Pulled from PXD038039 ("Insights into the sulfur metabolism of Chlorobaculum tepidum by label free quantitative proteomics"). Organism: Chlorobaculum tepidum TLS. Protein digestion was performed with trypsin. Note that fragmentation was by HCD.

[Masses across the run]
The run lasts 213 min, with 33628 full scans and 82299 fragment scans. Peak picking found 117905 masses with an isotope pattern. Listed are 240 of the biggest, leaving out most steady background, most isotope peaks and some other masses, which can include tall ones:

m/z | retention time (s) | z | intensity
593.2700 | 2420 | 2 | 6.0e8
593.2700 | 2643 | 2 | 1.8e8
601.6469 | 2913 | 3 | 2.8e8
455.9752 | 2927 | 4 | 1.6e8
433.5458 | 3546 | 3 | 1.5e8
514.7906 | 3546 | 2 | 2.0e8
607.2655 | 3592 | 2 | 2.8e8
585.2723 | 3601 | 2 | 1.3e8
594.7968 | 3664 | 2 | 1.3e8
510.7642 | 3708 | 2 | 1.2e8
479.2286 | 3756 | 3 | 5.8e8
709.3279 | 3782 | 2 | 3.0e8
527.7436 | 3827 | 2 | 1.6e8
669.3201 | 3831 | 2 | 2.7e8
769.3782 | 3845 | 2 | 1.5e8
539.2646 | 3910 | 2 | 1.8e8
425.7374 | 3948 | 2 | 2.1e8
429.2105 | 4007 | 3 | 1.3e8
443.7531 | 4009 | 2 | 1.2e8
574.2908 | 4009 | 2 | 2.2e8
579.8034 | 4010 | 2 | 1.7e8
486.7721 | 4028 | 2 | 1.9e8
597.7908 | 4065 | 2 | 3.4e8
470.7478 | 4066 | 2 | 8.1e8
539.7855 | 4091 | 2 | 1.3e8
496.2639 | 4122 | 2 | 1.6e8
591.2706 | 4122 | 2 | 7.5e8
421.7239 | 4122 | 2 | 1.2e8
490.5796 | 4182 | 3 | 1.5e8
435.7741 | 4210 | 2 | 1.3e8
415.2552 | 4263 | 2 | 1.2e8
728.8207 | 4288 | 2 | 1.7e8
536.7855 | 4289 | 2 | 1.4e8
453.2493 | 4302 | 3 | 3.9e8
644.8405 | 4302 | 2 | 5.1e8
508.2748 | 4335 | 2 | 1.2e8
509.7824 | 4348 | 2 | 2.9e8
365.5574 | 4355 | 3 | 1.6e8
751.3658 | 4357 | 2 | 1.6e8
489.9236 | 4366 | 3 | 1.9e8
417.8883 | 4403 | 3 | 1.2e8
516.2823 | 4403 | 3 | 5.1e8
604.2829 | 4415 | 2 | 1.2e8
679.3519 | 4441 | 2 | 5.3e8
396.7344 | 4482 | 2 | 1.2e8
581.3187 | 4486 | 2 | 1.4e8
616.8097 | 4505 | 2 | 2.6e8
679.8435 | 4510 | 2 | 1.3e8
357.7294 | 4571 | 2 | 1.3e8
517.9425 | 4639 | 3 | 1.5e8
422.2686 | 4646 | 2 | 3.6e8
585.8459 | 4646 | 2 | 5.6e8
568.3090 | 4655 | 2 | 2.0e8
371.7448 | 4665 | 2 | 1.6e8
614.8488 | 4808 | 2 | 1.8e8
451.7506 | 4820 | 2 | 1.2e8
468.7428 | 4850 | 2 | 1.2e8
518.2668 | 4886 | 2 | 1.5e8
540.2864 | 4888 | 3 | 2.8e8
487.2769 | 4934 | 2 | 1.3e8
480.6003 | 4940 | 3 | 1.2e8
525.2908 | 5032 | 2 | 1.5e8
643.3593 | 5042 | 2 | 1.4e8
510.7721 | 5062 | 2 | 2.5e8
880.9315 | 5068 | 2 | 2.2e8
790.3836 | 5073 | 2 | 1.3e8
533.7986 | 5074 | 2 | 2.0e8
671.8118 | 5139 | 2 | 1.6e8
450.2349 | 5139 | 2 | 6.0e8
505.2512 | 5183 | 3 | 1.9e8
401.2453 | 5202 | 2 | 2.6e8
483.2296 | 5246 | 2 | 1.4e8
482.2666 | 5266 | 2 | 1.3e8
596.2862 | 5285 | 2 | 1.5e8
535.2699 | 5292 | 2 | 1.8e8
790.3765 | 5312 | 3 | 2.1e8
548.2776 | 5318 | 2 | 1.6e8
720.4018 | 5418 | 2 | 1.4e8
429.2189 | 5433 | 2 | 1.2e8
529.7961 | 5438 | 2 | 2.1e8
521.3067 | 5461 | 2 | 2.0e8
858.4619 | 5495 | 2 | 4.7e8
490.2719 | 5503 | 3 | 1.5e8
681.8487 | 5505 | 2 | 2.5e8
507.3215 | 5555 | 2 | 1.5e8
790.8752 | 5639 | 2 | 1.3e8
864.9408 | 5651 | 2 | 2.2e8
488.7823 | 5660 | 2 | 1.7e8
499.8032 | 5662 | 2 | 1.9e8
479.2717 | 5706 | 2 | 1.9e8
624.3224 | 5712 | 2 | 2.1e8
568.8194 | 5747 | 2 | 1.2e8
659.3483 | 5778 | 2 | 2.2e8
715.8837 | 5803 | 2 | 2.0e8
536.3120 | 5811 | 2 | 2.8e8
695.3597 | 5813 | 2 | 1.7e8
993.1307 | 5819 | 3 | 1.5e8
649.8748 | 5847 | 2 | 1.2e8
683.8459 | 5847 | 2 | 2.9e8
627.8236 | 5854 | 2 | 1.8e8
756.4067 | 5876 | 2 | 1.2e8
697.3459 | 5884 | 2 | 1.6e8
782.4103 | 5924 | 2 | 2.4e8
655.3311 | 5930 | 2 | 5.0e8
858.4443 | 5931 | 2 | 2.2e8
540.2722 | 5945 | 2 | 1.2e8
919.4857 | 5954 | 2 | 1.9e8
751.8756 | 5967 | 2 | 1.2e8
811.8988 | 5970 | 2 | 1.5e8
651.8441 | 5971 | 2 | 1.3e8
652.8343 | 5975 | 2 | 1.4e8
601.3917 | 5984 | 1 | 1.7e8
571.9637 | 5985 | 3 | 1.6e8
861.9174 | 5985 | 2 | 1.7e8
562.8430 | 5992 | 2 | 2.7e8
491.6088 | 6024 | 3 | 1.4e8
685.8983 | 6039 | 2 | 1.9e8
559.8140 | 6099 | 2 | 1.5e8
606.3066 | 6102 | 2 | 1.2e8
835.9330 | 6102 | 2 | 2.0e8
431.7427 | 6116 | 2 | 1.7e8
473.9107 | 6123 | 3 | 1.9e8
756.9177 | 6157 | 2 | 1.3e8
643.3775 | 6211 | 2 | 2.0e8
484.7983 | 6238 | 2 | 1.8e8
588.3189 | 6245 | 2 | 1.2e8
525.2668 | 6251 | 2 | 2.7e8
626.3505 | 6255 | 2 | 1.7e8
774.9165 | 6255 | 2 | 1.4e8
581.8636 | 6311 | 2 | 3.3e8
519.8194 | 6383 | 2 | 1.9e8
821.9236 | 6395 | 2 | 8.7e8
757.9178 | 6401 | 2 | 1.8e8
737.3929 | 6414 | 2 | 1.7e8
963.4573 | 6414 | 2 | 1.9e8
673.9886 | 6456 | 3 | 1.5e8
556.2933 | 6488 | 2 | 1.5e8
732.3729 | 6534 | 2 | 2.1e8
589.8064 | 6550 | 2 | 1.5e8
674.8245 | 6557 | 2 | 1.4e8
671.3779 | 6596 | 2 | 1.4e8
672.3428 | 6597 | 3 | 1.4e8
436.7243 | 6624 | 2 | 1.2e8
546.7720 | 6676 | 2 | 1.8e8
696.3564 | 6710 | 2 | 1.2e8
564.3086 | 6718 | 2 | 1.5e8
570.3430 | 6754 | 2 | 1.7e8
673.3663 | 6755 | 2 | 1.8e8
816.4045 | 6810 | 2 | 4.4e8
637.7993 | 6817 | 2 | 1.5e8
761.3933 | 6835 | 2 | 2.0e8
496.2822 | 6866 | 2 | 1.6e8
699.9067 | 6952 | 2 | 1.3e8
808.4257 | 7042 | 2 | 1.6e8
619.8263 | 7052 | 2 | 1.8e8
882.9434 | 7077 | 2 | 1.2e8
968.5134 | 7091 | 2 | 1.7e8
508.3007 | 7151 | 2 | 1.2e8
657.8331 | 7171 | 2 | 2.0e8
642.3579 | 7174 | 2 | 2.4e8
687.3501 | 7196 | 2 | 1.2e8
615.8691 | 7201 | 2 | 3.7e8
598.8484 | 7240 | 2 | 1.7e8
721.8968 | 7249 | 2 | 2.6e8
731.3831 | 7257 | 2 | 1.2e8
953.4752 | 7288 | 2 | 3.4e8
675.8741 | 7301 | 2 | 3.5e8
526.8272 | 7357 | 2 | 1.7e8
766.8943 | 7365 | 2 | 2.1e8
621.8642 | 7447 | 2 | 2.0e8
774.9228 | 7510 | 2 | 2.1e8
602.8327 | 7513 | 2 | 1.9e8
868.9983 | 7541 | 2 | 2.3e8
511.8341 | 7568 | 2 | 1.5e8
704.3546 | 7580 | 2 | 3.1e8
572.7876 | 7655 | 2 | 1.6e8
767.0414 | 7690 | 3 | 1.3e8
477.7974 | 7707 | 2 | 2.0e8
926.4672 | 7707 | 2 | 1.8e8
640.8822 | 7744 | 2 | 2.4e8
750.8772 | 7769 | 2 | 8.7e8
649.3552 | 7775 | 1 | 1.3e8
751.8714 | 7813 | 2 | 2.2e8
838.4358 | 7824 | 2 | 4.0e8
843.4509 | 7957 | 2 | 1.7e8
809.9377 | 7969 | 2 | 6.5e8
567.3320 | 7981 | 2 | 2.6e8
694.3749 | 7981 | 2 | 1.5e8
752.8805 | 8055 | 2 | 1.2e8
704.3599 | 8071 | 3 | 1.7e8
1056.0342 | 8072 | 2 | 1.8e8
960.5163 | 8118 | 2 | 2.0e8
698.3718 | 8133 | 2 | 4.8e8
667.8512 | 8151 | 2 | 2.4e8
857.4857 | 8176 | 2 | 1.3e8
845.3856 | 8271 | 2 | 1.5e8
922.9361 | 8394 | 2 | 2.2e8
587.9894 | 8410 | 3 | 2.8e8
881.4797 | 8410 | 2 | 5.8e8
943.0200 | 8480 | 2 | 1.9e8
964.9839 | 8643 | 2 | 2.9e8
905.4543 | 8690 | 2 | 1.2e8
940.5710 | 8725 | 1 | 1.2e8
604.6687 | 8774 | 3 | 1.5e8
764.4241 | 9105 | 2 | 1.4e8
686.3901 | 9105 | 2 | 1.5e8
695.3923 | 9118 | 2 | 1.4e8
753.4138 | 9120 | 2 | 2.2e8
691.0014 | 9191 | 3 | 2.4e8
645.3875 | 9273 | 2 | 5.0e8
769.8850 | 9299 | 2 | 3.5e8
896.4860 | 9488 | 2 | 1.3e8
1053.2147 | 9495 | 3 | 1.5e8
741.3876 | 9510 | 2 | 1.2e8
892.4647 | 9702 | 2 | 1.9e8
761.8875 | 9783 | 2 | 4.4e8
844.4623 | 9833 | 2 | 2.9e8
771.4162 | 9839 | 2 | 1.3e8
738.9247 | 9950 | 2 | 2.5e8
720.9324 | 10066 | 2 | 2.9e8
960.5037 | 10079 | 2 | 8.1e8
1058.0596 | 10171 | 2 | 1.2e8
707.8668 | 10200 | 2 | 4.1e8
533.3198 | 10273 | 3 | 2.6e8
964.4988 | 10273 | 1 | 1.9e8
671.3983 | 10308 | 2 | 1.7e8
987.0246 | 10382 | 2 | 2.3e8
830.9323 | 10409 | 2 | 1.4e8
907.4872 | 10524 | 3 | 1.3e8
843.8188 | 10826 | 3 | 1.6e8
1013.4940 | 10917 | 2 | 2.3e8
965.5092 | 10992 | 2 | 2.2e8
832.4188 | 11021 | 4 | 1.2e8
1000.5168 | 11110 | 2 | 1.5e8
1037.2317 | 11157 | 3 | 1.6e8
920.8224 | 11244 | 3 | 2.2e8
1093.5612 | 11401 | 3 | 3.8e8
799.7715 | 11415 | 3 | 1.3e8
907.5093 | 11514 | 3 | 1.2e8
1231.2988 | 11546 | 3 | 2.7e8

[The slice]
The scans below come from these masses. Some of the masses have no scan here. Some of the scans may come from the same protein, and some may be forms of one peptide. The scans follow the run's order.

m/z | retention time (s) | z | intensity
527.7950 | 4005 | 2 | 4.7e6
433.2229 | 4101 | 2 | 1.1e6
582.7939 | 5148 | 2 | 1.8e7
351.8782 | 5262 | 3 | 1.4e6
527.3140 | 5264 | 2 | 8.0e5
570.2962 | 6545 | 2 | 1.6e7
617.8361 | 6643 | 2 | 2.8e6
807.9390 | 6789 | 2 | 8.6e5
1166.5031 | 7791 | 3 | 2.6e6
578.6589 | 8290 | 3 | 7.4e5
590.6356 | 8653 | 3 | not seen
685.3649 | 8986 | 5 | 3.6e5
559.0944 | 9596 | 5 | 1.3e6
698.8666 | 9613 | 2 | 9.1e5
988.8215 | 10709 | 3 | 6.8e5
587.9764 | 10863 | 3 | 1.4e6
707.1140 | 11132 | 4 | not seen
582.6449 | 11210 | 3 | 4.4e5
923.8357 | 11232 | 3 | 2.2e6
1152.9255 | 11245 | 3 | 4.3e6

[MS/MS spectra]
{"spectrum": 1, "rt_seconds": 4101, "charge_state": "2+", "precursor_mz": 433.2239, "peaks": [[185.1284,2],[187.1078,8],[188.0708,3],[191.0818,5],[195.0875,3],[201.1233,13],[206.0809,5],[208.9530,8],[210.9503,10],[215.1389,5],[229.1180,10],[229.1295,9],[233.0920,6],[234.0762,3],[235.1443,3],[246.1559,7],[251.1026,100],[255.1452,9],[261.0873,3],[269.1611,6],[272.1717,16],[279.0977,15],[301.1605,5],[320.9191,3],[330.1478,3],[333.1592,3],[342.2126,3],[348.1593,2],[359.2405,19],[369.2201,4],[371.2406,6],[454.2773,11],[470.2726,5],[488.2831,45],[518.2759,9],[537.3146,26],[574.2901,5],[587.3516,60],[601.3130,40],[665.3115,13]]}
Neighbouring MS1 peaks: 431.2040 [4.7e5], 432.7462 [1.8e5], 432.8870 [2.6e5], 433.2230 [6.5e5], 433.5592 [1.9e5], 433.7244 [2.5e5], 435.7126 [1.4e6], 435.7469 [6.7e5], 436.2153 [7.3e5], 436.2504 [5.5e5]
Shortlist: {"DYVEIAR": 0.99}
From: Peptidase, M16 family (CT1932, Q8KB59)
What each peak is: 246.1559 y2, 359.2405 y3, 488.2831 y4, 587.3516 y5, 279.0977 b2, 229.1295 y2-NH3, 342.2126 y3-NH3, 470.2726 y4-H2O, 261.0873 b2-H2O, 251.1026 a2, 185.1284 int IA, 229.1180 int VE
Looks chimeric with: SIM[Oxidation]M[Oxidation]VPR (2+, m/z 433.22): 201.1233 b2, 272.1717 y2, 348.1593 b3, 371.2406 y3, 518.2759 y4, 665.3115 y5

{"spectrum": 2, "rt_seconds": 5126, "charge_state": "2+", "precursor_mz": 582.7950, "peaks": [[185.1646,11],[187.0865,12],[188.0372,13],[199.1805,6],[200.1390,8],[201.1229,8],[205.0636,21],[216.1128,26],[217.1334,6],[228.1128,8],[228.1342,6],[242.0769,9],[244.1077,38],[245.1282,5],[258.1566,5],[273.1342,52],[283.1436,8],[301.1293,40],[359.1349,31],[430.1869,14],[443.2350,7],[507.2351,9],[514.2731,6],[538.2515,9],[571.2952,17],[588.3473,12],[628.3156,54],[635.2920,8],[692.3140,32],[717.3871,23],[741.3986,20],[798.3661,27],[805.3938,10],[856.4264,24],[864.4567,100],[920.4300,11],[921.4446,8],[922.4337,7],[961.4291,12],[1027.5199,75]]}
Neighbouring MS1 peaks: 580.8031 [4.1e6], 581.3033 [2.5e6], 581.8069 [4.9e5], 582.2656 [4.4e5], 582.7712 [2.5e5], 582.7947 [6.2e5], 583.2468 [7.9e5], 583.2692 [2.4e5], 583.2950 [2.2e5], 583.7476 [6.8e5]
Shortlist: {"HYFEQLATR": 0.99}
From: Calcium/calmodulin-dependent protein kinase II association-domain domain-containing protein (CT1354, Q8KCQ9)
What each peak is: 588.3473 y5, 717.3871 y6, 864.4567 y7, 1027.5199 y8, 301.1293 b2, 258.1566 y2-H2O, 430.1869 b3-H2O, 273.1342 a2

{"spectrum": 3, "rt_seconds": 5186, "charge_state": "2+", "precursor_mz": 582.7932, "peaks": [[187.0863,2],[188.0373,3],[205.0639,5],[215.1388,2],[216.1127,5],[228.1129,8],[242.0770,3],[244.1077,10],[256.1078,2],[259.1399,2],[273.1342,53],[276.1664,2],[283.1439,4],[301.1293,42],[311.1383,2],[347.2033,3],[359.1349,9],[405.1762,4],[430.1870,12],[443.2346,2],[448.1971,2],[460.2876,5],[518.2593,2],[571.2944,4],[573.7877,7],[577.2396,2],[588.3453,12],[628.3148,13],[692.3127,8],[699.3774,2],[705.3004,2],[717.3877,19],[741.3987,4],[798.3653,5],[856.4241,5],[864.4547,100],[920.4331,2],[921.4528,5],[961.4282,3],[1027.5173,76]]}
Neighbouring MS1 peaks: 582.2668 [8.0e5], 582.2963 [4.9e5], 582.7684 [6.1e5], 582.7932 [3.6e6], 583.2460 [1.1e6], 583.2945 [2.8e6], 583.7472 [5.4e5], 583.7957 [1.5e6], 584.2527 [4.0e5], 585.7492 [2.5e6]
The same precursor as scan 2. Recurring here: that scan's b2, y5, y6, y7 and y8.
Shortlist: {"HYFEQLATR": 0.99}
From: Calcium/calmodulin-dependent protein kinase II association-domain domain-containing protein (CT1354, Q8KCQ9)
What each peak is: 276.1664 y2, 347.2033 y3, 460.2876 y4, 588.3453 y5, 717.3877 y6, 864.4547 y7, 1027.5173 y8, 301.1293 b2, 448.1971 b3, 577.2396 b4, 705.3004 b5, 259.1399 y2-NH3, 699.3774 y6-H2O, 430.1870 b3-H2O, 273.1342 a2, 573.7877 prec-H2O^2+, 283.1439 int YF-CO, 311.1383 int YF, 405.1762 int FEQ, 518.2593 int FEQL

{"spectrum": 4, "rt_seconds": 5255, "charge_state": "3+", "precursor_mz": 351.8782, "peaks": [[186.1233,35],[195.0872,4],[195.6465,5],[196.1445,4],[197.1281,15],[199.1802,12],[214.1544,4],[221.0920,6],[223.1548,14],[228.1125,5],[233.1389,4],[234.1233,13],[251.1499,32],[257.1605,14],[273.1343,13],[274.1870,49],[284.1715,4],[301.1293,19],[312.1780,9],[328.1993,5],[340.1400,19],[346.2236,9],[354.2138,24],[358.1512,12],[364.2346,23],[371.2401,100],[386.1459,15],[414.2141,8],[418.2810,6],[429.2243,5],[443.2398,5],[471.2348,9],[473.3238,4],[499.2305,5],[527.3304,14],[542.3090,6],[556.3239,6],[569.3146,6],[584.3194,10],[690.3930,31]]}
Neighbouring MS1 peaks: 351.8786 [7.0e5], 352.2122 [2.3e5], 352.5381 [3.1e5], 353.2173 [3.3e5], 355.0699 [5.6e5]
Shortlist: {"LLHYGVPVR": 0.95, "LHLYGVPVR": 0.05}
The peaks leave doubt about the order of one residue pair.
From: NAD(P)-binding domain-containing protein (CT2065, Q8KAU0)
What each peak is, taking the likeliest candidate: 274.1870 y2, 371.2401 y3, 186.1233 y3^2+, 527.3304 y5, 690.3930 y6, 364.2346 b3, 584.3194 b5, 257.1605 y2-NH3, 354.2138 y3-NH3, 346.2236 b3-H2O, 199.1802 a2, 556.3239 a5, 197.1281 int VP, 221.0920 int YG, 223.1548 int LH-CO, 251.1499 int LH, 273.1343 int HY-CO, 301.1293 int HY, 358.1512 int HYG, 414.2141 int LHY, 471.2348 int LHYG

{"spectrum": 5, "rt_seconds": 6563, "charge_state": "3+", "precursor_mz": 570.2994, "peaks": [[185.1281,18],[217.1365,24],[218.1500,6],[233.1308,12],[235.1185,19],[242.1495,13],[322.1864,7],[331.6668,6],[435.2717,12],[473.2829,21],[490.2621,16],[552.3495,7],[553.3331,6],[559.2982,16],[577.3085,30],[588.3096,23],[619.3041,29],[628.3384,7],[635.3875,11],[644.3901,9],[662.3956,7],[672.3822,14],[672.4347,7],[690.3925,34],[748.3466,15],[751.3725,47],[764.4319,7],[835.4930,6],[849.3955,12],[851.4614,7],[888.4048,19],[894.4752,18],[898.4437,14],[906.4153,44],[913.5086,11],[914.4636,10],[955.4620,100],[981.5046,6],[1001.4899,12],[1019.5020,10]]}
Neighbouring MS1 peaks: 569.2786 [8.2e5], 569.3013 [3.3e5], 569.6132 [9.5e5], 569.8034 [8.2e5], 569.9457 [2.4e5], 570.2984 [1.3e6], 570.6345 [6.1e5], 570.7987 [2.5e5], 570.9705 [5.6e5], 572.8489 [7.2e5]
Shortlist: {"HPLGTAILGTEESVER": 0.99}
From: Peptidase, M16 family (CT1932, Q8KB59)
What each peak is: 490.2621 y4, 619.3041 y5, 748.3466 y6, 849.3955 y7, 906.4153 y8, 1019.5020 y9, 235.1185 b2, 577.3085 b6, 690.3925 b7, 888.4048 y8-H2O, 1001.4899 y9-H2O, 559.2982 b6-H2O, 672.3822 b7-H2O, 662.3956 a7, 553.3331 int PLGTAI
Looks chimeric with: ALGFYDNALR (2+, m/z 570.30): 185.1281 b2, 242.1495 b3, 473.2829 y4, 588.3096 y5, 751.3725 y6, 898.4437 y7, 955.4620 y8

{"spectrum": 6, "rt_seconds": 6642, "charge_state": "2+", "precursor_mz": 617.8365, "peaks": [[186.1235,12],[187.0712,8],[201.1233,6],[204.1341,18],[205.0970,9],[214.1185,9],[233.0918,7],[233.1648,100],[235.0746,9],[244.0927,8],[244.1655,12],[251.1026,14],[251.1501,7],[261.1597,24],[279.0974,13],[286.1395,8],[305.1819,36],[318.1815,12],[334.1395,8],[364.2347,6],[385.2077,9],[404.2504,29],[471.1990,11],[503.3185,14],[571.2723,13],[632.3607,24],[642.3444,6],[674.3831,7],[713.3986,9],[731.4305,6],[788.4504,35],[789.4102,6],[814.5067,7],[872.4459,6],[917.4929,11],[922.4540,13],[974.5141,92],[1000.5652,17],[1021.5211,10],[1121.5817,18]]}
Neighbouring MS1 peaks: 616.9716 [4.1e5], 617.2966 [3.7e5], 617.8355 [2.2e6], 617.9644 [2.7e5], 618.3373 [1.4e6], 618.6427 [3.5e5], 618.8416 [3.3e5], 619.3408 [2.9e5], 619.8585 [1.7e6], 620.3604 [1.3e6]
Shortlist: {"LFGEGVEVVTGK": 0.99}
From: NAD(P)-binding domain-containing protein (CT2065, Q8KAU0)
What each peak is: 204.1341 y2, 305.1819 y3, 404.2504 y4, 503.3185 y5, 632.3607 y6, 731.4305 y7, 788.4504 y8, 917.4929 y9, 974.5141 y10, 1121.5817 y11, 261.1597 b2, 318.1815 b3, 186.1235 y2-H2O, 233.1648 a2, 187.0712 int GE, 201.1233 int VT, 205.0970 int FG, 244.0927 int GEG, 286.1395 int EGV, 334.1395 int FGE, 385.2077 int GVEV

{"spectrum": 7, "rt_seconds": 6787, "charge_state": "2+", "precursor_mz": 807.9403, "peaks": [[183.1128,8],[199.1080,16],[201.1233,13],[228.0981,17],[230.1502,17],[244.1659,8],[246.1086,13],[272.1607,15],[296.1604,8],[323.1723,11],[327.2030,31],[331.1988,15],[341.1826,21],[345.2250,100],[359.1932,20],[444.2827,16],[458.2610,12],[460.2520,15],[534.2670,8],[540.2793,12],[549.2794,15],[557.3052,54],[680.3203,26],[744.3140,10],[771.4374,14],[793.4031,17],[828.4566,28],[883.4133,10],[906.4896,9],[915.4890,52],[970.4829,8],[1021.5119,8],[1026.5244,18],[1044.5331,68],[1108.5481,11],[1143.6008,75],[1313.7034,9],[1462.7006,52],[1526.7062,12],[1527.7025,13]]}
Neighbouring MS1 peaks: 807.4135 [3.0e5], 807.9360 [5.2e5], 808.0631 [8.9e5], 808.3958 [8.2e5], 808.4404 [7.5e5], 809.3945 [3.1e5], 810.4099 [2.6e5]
Shortlist: {"LSTGIVESGTLPN[Deamidated]GLR": 0.98}
From: Peptidase, M16 family (CT1932, Q8KB59)
What each peak is: 345.2250 y3, 460.2520 y4, 557.3052 y5, 771.4374 y7, 828.4566 y8, 915.4890 y9, 1044.5331 y10, 1143.6008 y11, 1313.7034 y13, 201.1233 b2, 359.1932 b4, 540.2793 y5-NH3, 1026.5244 y10-H2O, 183.1128 b2-H2O, 341.1826 b4-H2O, 331.1988 a4, 228.0981 int STG-H2O, 246.1086 int STG, 272.1607 int TGI

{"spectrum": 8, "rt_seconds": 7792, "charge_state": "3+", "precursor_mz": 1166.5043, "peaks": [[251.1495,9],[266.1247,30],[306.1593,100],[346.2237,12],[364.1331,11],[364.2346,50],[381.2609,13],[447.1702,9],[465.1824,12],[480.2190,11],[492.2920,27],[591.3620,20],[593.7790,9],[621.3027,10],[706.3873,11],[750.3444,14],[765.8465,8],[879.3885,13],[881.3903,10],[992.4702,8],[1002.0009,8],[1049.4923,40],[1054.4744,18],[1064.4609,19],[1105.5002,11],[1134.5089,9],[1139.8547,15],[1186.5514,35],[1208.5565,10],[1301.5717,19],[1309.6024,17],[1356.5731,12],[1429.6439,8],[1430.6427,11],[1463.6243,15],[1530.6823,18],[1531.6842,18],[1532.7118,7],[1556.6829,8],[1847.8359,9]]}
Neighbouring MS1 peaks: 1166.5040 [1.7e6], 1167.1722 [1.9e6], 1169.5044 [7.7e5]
Shortlist: none found

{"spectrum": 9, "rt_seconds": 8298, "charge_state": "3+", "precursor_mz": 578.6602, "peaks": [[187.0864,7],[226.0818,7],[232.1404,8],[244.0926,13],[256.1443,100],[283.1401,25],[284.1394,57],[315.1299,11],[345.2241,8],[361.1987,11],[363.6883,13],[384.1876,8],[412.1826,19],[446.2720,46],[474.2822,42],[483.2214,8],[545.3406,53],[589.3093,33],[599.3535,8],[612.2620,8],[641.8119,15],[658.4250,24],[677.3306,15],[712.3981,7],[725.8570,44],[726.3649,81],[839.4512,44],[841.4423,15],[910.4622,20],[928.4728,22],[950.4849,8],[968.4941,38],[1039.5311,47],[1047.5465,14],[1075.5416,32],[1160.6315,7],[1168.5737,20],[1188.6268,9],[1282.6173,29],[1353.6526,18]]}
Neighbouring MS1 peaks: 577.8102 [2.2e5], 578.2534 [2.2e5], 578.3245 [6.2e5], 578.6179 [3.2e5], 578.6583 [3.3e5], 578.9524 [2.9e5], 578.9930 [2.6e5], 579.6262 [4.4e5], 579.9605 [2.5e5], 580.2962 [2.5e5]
Shortlist: unidentified
A peptide near this m/z would explain some peaks: IIRAEEESFLVTLGR (3+, m/z 578.32): 232.1404 y2, 345.2241 y3, 446.2720 y4, 545.3406 y5, 658.4250 y6, 712.3981 b6, 841.4423 b7, 928.4728 b8, 1075.5416 b9, 1188.6268 b10

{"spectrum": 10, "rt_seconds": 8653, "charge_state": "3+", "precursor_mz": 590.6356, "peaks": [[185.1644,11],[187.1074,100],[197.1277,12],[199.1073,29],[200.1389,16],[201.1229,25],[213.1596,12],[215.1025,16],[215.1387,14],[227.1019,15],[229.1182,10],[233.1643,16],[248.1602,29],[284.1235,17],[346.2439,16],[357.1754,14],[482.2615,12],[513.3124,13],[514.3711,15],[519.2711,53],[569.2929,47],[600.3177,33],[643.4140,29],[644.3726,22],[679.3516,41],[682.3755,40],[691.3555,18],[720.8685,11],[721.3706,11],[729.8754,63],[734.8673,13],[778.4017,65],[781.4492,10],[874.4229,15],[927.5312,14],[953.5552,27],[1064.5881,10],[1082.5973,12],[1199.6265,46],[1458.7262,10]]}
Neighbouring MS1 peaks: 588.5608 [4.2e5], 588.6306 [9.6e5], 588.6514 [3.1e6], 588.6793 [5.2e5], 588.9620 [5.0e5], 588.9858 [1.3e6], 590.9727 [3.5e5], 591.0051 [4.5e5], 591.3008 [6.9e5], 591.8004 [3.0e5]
Shortlist: {"MLGSMILGM[Oxidation]EKMTRR": 0.30, "MLGSMILGMEKM[Oxidation]TRR": 0.25}
Positional isomers that this scan does not fully resolve.
From: Peptidase, M16 family (CT1932, Q8KB59), if the peptide is right
What each peak is, taking the likeliest candidate: 569.2929 y9^2+, 691.3555 y11^2+, 734.8673 y12^2+

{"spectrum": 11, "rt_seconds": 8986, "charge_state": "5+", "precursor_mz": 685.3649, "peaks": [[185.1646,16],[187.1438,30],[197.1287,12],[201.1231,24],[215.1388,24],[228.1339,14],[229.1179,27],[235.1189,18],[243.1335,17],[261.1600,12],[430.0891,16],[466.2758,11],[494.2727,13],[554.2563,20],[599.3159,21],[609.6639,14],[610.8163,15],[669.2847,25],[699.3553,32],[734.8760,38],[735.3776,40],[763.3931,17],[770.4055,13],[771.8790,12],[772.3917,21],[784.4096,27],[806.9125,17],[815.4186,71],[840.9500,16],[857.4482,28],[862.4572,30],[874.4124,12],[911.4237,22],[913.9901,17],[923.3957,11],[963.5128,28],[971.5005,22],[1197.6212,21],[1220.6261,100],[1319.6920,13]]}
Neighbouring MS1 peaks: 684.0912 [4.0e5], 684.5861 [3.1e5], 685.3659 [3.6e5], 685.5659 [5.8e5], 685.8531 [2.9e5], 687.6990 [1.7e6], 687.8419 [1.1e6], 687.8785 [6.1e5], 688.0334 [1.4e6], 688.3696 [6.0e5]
Shortlist: {"IEKVEQLYHEQAVLIPTFSPHTVSTTEGIR": 0.90}
From: Calcium/calmodulin-dependent protein kinase II association-domain domain-containing protein (CT1354, Q8KCQ9)
What each peak is: 763.3931 y7, 862.4572 y8, 963.5128 y9, 1197.6212 y11, 599.3159 y11^2+, 815.4186 y15^2+, 243.1335 b2, 699.3553 b11^2+, 734.8760 b12^2+, 784.4096 b13^2+, 840.9500 b14^2+, 215.1388 a2, 735.3776 b12^2+ iso1

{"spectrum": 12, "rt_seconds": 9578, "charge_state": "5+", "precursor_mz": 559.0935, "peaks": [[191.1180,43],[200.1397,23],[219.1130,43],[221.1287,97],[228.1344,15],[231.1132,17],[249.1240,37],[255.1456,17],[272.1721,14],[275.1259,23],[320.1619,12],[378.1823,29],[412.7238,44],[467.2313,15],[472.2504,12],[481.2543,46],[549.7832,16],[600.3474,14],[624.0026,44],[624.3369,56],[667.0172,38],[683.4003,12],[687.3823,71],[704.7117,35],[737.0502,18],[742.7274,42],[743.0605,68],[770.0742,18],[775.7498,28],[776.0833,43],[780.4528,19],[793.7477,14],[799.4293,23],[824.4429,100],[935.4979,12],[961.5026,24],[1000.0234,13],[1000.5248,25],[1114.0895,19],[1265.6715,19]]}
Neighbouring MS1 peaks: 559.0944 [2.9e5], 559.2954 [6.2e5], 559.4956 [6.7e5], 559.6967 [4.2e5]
Shortlist: {"FTFAVNLEYERPIIHHHSSQLPR": 0.99}
From: Calcium/calmodulin-dependent protein kinase II association-domain domain-containing protein (CT1354, Q8KCQ9)
What each peak is: 272.1721 y2, 600.3474 y5, 687.3823 y6, 824.4429 y7, 412.7238 y7^2+, 961.5026 y8, 481.2543 y8^2+, 549.7832 y9^2+, 935.4979 y15^2+, 624.0026 y15^3+, 1000.0234 y16^2+, 667.0172 y16^3+, 704.7117 y17^3+, 742.7274 y18^3+, 775.7498 y19^3+, 799.4293 y20^3+, 249.1240 b2, 467.2313 b4, 255.1456 y2-NH3, 472.2504 y8-H2O^2+, 231.1132 b2-H2O, 378.1823 b3-H2O, 221.1287 a2, 191.1180 int FA-CO, 200.1397 int NL-CO, 219.1130 int FA, 228.1344 int NL, 275.1259 int HH, 320.1619 int TFA, 624.3369 y15^3+ iso1, 743.0605 y18^3+ iso1, 776.0833 y19^3+ iso1, 1000.5248 y16^2+ iso1

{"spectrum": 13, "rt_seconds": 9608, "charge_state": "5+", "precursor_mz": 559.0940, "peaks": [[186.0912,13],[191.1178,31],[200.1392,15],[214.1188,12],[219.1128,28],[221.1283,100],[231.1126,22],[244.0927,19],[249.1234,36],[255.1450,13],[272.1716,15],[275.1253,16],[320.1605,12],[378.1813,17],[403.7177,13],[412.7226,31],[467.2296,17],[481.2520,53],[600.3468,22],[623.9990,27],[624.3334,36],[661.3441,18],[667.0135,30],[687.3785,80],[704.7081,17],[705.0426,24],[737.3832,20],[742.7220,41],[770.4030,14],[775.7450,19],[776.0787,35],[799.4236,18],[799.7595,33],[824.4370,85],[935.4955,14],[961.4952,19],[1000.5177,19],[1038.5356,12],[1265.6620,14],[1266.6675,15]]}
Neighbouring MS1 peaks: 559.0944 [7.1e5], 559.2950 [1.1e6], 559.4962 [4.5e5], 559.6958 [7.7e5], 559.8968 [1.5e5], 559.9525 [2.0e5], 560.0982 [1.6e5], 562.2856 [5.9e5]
The same precursor as scan 12. Recurring here: that scan's y8^2+, y15^2+, y15^3+, y16^3+, y17^3+, y18^3+, y19^3+ and y20^3+.
Shortlist: {"FTFAVNLEYERPIIHHHSSQLPR": 0.99}
From: Calcium/calmodulin-dependent protein kinase II association-domain domain-containing protein (CT1354, Q8KCQ9)
What each peak is: 272.1716 y2, 600.3468 y5, 687.3785 y6, 824.4370 y7, 412.7226 y7^2+, 961.4952 y8, 481.2520 y8^2+, 935.4955 y15^2+, 623.9990 y15^3+, 667.0135 y16^3+, 704.7081 y17^3+, 742.7220 y18^3+, 775.7450 y19^3+, 799.4236 y20^3+, 249.1234 b2, 467.2296 b4, 255.1450 y2-NH3, 403.7177 y7-H2O^2+, 231.1126 b2-H2O, 378.1813 b3-H2O, 221.1283 a2, 191.1178 int FA-CO, 214.1188 int VN, 219.1128 int FA, 275.1253 int HH, 320.1605 int TFA, 624.3334 y15^3+ iso1, 705.0426 y17^3+ iso1, 776.0787 y19^3+ iso1, 799.7595 y20^3+ iso1

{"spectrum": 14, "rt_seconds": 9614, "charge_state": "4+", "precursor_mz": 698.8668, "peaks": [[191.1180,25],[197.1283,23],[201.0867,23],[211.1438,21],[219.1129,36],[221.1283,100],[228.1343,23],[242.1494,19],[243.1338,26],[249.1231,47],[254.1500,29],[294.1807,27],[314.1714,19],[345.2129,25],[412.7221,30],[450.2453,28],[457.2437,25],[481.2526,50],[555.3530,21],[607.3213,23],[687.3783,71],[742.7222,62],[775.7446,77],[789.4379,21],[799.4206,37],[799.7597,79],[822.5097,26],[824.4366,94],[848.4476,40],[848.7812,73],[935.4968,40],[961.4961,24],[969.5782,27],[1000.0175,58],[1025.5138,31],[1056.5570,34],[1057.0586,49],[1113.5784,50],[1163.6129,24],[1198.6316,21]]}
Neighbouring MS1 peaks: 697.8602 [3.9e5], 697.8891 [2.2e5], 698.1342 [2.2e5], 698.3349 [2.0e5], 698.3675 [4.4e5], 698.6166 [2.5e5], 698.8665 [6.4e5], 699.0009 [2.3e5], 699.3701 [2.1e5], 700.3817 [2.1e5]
Shortlist: {"FTFAVNLEYERPIIHHHSSQLPR picked at isotope +1": 0.99}
From: Calcium/calmodulin-dependent protein kinase II association-domain domain-containing protein (CT1354, Q8KCQ9)
What each peak is: 687.3783 y6, 824.4366 y7, 412.7221 y7^2+, 961.4961 y8, 481.2526 y8^2+, 789.4379 y13^2+, 935.4968 y15^2+, 1000.0175 y16^2+, 1056.5570 y17^2+, 1113.5784 y18^2+, 742.7222 y18^3+, 775.7446 y19^3+, 1198.6316 y20^2+, 799.4206 y20^3+, 848.4476 y21^3+, 249.1231 b2, 221.1283 a2, 191.1180 int FA-CO, 211.1438 int PI, 219.1129 int FA, 228.1343 int NL, 242.1494 int QL, 243.1338 int LE, 799.7597 y20^3+ iso1, 848.7812 y21^3+ iso1, 1057.0586 y17^2+ iso1

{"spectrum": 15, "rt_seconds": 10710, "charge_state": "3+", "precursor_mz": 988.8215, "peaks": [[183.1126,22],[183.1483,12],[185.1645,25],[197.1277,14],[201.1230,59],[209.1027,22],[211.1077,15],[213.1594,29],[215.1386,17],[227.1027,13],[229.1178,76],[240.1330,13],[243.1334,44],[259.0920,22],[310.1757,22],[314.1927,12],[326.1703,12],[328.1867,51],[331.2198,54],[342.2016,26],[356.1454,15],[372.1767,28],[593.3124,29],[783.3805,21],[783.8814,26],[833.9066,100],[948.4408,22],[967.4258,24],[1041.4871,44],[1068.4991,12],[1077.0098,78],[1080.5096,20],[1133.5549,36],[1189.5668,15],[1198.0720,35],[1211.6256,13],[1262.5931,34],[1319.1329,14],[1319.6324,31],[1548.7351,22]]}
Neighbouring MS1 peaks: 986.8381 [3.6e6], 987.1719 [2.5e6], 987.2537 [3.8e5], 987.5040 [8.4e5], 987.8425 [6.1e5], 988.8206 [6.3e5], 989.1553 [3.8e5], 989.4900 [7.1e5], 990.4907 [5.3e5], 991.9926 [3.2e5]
Shortlist: {"EVVLEEIASVNDTPEELIFEDFDRR": 0.99}
From: Peptidase, M16 family (CT1932, Q8KB59)
What each peak is: 331.2198 y2, 593.3124 y4, 783.3805 y12^2+, 833.9066 y13^2+, 948.4408 y15^2+, 1041.4871 y17^2+, 1077.0098 y18^2+, 1133.5549 y19^2+, 1198.0720 y20^2+, 1262.5931 y21^2+, 1319.1329 y22^2+, 229.1178 b2, 328.1867 b3, 314.1927 y2-NH3, 967.4258 y7-NH3, 1080.5096 y8-NH3, 1548.7351 y12-NH3, 1068.4991 y18-NH3^2+, 1189.5668 y20-NH3^2+, 211.1077 b2-H2O, 310.1757 b3-H2O, 201.1230 a2, 185.1645 int VL-CO, 213.1594 int VL, 215.1386 int LE-CO, 227.1027 int PE, 243.1334 int LE, 259.0920 int EE, 342.2016 int VLE, 356.1454 int PEE, 372.1767 int LEE, 783.8814 y12^2+ iso1, 1319.6324 y22^2+ iso1

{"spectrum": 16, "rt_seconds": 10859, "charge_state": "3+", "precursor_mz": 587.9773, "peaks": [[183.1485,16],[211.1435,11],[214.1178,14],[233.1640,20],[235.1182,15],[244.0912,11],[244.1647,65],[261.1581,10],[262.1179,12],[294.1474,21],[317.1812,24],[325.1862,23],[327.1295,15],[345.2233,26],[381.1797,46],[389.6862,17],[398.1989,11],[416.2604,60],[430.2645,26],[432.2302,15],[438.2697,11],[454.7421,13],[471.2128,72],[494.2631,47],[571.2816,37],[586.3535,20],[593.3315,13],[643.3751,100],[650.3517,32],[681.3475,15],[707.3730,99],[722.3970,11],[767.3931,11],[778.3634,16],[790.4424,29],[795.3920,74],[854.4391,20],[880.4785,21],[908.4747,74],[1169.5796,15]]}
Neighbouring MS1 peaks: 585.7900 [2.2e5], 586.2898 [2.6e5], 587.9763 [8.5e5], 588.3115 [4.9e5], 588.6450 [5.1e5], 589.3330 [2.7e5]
Shortlist: {"WFHPLNLFGGVLSM[Oxidation]K": 0.99}
From: NAD(P)-binding domain-containing protein (CT2065, Q8KAU0)
What each peak is: 294.1474 y2, 381.1797 y3, 494.2631 y4, 593.3315 y5, 650.3517 y6, 707.3730 y7, 854.4391 y8, 471.2128 b3, 681.3475 b5, 795.3920 b6, 398.1989 b6^2+, 908.4747 b7, 454.7421 b7^2+, 1169.5796 b10, 317.1812 y3-CH4SO, 430.2645 y4-CH4SO, 586.3535 y6-CH4SO, 643.3751 y7-CH4SO, 790.4424 y8-CH4SO, 778.3634 b6-NH3, 389.6862 b6-NH3^2+, 767.3931 a6, 880.4785 a7, 183.1485 int PL-CO, 211.1435 int PL, 214.1178 int GGV, 233.1640 int LF-CO, 235.1182 int HP, 261.1581 int LF, 262.1179 int FGG, 325.1862 int PLN, 438.2697 int PLNL

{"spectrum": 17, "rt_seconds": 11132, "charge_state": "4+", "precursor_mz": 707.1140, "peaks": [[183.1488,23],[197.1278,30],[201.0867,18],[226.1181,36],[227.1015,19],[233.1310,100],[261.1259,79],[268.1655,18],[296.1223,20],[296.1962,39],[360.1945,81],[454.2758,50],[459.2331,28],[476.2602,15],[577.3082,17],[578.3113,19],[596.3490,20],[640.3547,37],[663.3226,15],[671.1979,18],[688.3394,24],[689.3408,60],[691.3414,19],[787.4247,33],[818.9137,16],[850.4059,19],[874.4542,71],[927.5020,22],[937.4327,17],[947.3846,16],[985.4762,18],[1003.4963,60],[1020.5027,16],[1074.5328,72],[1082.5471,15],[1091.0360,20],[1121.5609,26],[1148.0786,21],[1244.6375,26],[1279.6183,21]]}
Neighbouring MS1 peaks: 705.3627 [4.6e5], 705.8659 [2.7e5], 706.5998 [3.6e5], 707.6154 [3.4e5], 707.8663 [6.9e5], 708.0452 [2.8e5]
Shortlist: {"M[Oxidation]LVTAIGNIEHDAVTGLAESFWGHLK": 0.90}
From: Peptidase, M16 family (CT1932, Q8KB59)
What each peak is: 454.2758 y4, 640.3547 y5, 787.4247 y6, 874.4542 y7, 1003.4963 y8, 1074.5328 y9, 1244.6375 y11, 1091.0360 y20^2+, 261.1259 b2, 360.1945 b3, 691.3414 b13^2+, 197.1278 b2-CH4SO, 296.1962 b3-CH4SO, 233.1310 a2, 201.0867 int AE

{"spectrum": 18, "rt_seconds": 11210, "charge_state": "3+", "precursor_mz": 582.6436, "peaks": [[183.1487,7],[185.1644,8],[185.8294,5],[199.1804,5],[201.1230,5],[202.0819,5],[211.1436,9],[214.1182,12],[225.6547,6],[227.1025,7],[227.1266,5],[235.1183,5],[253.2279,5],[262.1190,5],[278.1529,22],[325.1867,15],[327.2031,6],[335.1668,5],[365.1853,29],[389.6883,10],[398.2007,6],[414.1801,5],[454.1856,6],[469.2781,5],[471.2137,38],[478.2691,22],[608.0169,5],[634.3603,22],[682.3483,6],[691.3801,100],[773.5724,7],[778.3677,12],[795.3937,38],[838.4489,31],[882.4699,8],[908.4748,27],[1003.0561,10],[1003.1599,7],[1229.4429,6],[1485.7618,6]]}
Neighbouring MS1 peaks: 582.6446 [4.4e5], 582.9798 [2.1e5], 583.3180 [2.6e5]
Compared with scan 16, this peptide measures about 16.00 Da lighter. Recurring here: that scan's b3, b6, b6^2+ and b7. Shifted by that mass: that scan's y2 to 278.1529, y3 to 365.1853, y4 to 478.2691, y6 to 634.3603, y7 to 691.3801.
Shortlist: {"WFHPLNLFGGVLSMK": 0.99}
From: NAD(P)-binding domain-containing protein (CT2065, Q8KAU0)
What each peak is: 278.1529 y2, 365.1853 y3, 478.2691 y4, 634.3603 y6, 691.3801 y7, 838.4489 y8, 471.2137 b3, 795.3937 b6, 398.2007 b6^2+, 908.4748 b7, 227.1025 b3-H2O^2+, 778.3677 b6-NH3, 389.6883 b6-NH3^2+, 183.1487 int PL-CO, 201.1230 int LS, 211.1436 int PL, 214.1182 int GGV, 235.1183 int HP, 262.1190 int FGG, 325.1867 int PLN, 327.2031 int GGVL

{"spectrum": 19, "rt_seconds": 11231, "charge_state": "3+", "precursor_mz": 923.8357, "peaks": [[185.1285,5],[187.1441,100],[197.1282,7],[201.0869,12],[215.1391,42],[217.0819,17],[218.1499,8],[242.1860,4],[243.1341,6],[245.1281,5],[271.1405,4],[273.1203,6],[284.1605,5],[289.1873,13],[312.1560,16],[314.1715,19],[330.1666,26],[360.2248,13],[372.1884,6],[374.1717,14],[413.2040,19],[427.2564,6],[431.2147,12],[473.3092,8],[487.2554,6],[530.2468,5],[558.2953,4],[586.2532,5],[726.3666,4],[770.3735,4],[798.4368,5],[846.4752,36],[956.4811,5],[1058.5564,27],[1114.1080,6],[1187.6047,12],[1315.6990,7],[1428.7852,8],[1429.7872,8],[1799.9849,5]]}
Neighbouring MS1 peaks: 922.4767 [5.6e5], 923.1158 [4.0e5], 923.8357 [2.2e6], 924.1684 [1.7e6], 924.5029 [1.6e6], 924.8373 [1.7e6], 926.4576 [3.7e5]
Shortlist: {"TLDTIAELLTGNVLKEPDPFELAAAK": 0.99}
From: Peptidase, M16 family (CT1932, Q8KB59)
What each peak is: 218.1499 y2, 289.1873 y3, 360.2248 y4, 473.3092 y5, 846.4752 y8, 1058.5564 y10, 1187.6047 y11, 1315.6990 y12, 1428.7852 y13, 215.1391 b2, 330.1666 b3, 431.2147 b4, 197.1282 b2-H2O, 312.1560 b3-H2O, 413.2040 b4-H2O, 726.3666 b7-H2O, 187.1441 a2, 185.1285 int IA, 201.0869 int AE, 217.0819 int DT, 242.1860 int LK, 243.1341 int EL, 245.1281 int PF, 271.1405 int GNV, 273.1203 int TGN, 314.1715 int IAE, 372.1884 int TGNV, 374.1717 int PFE, 427.2564 int IAEL, 487.2554 int PFEL, 558.2953 int PFELA, 586.2532 int PDPFE, 1429.7872 y13 iso1

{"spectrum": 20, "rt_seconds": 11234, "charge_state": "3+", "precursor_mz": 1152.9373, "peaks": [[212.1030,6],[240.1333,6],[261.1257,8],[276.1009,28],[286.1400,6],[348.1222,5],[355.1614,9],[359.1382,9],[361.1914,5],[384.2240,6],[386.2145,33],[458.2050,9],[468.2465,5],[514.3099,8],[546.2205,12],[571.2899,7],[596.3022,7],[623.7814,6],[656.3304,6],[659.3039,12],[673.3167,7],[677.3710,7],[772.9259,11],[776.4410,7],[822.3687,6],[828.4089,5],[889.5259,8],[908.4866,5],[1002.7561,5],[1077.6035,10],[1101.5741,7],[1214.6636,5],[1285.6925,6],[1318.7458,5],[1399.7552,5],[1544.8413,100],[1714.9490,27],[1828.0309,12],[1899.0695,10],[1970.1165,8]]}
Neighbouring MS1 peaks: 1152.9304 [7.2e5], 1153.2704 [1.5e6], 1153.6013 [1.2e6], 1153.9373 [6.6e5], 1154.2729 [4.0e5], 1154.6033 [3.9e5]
Shortlist: {"AGM[Oxidation]IDGVTAEDVAVAAAALGIPEQISTLVYKPGGR": 0.90}
From: Peptidase, M16 family (CT1932, Q8KB59)
What each peak is: 386.2145 y4, 514.3099 y5, 677.3710 y6, 776.4410 y7, 889.5259 y8, 1077.6035 y10, 1318.7458 y12, 1544.8413 y14, 772.9259 y14^2+, 1714.9490 y16, 1828.0309 y17, 1899.0695 y18, 1970.1165 y19, 276.1009 b3, 212.1030 b3-CH4SO, 596.3022 b7-CH4SO, 261.1257 int M[Oxidation]I, 286.1400 int IDG, 355.1614 int PEQ, 468.2465 int IPEQ

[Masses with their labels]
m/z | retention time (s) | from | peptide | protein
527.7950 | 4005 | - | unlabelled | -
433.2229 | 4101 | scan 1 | DYVEIAR | Peptidase, M16 family (Q8KB59)
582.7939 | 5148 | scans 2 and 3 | HYFEQLATR | Calcium/calmodulin-dependent protein kinase II association-domain domain-containing protein (Q8KCQ9)
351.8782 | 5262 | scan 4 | LLHYGVPVR | NAD(P)-binding domain-containing protein (Q8KAU0)
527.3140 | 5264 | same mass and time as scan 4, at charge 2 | LLHYGVPVR | NAD(P)-binding domain-containing protein (Q8KAU0)
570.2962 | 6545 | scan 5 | HPLGTAILGTEESVER | Peptidase, M16 family (Q8KB59)
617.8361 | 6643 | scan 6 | LFGEGVEVVTGK | NAD(P)-binding domain-containing protein (Q8KAU0)
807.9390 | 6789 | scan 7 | LSTGIVESGTLPN[Deamidated]GLR | Peptidase, M16 family (Q8KB59)
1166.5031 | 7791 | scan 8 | unlabelled | -
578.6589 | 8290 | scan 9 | unlabelled | -
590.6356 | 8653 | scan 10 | MLGSMILGM[Oxidation]EKMTRR (only a guess) | Peptidase, M16 family (Q8KB59), if the peptide is right
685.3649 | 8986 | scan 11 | IEKVEQLYHEQAVLIPTFSPHTVSTTEGIR | Calcium/calmodulin-dependent protein kinase II association-domain domain-containing protein (Q8KCQ9)
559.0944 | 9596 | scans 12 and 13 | FTFAVNLEYERPIIHHHSSQLPR | Calcium/calmodulin-dependent protein kinase II association-domain domain-containing protein (Q8KCQ9)
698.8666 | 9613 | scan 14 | FTFAVNLEYERPIIHHHSSQLPR picked at isotope +1 | Calcium/calmodulin-dependent protein kinase II association-domain domain-containing protein (Q8KCQ9)
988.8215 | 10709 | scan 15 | EVVLEEIASVNDTPEELIFEDFDRR | Peptidase, M16 family (Q8KB59)
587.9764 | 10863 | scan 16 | WFHPLNLFGGVLSM[Oxidation]K | NAD(P)-binding domain-containing protein (Q8KAU0)
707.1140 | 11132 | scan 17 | M[Oxidation]LVTAIGNIEHDAVTGLAESFWGHLK | Peptidase, M16 family (Q8KB59)
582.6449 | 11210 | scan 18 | WFHPLNLFGGVLSMK | NAD(P)-binding domain-containing protein (Q8KAU0)
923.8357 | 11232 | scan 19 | TLDTIAELLTGNVLKEPDPFELAAAK | Peptidase, M16 family (Q8KB59)
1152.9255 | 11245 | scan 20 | AGM[Oxidation]IDGVTAEDVAVAAAALGIPEQISTLVYKPGGR | Peptidase, M16 family (Q8KB59)

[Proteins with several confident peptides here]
- Scans 1, 5, 7, 15, 17, 19 and 20: 7 peptides of Peptidase, M16 family (CT1932, Q8KB59). These scans cover residues 28-43, 91-97, 152-176, 181-196, 215-240, 345-370 and 408-442 of its 442 residues. Scan 10 may belong here too.
- Scans 2, 3, 11, 12, 13 and 14: 3 peptides of Calcium/calmodulin-dependent protein kinase II association-domain domain-containing protein (CT1354, Q8KCQ9). These scans cover residues 30-68 and 113-135 of its 138 residues.
- Scans 4, 6, 16 and 18: 3 peptides of NAD(P)-binding domain-containing protein (CT2065, Q8KAU0). These scans cover residues 28-36, 48-59 and 125-139 of its 233 residues.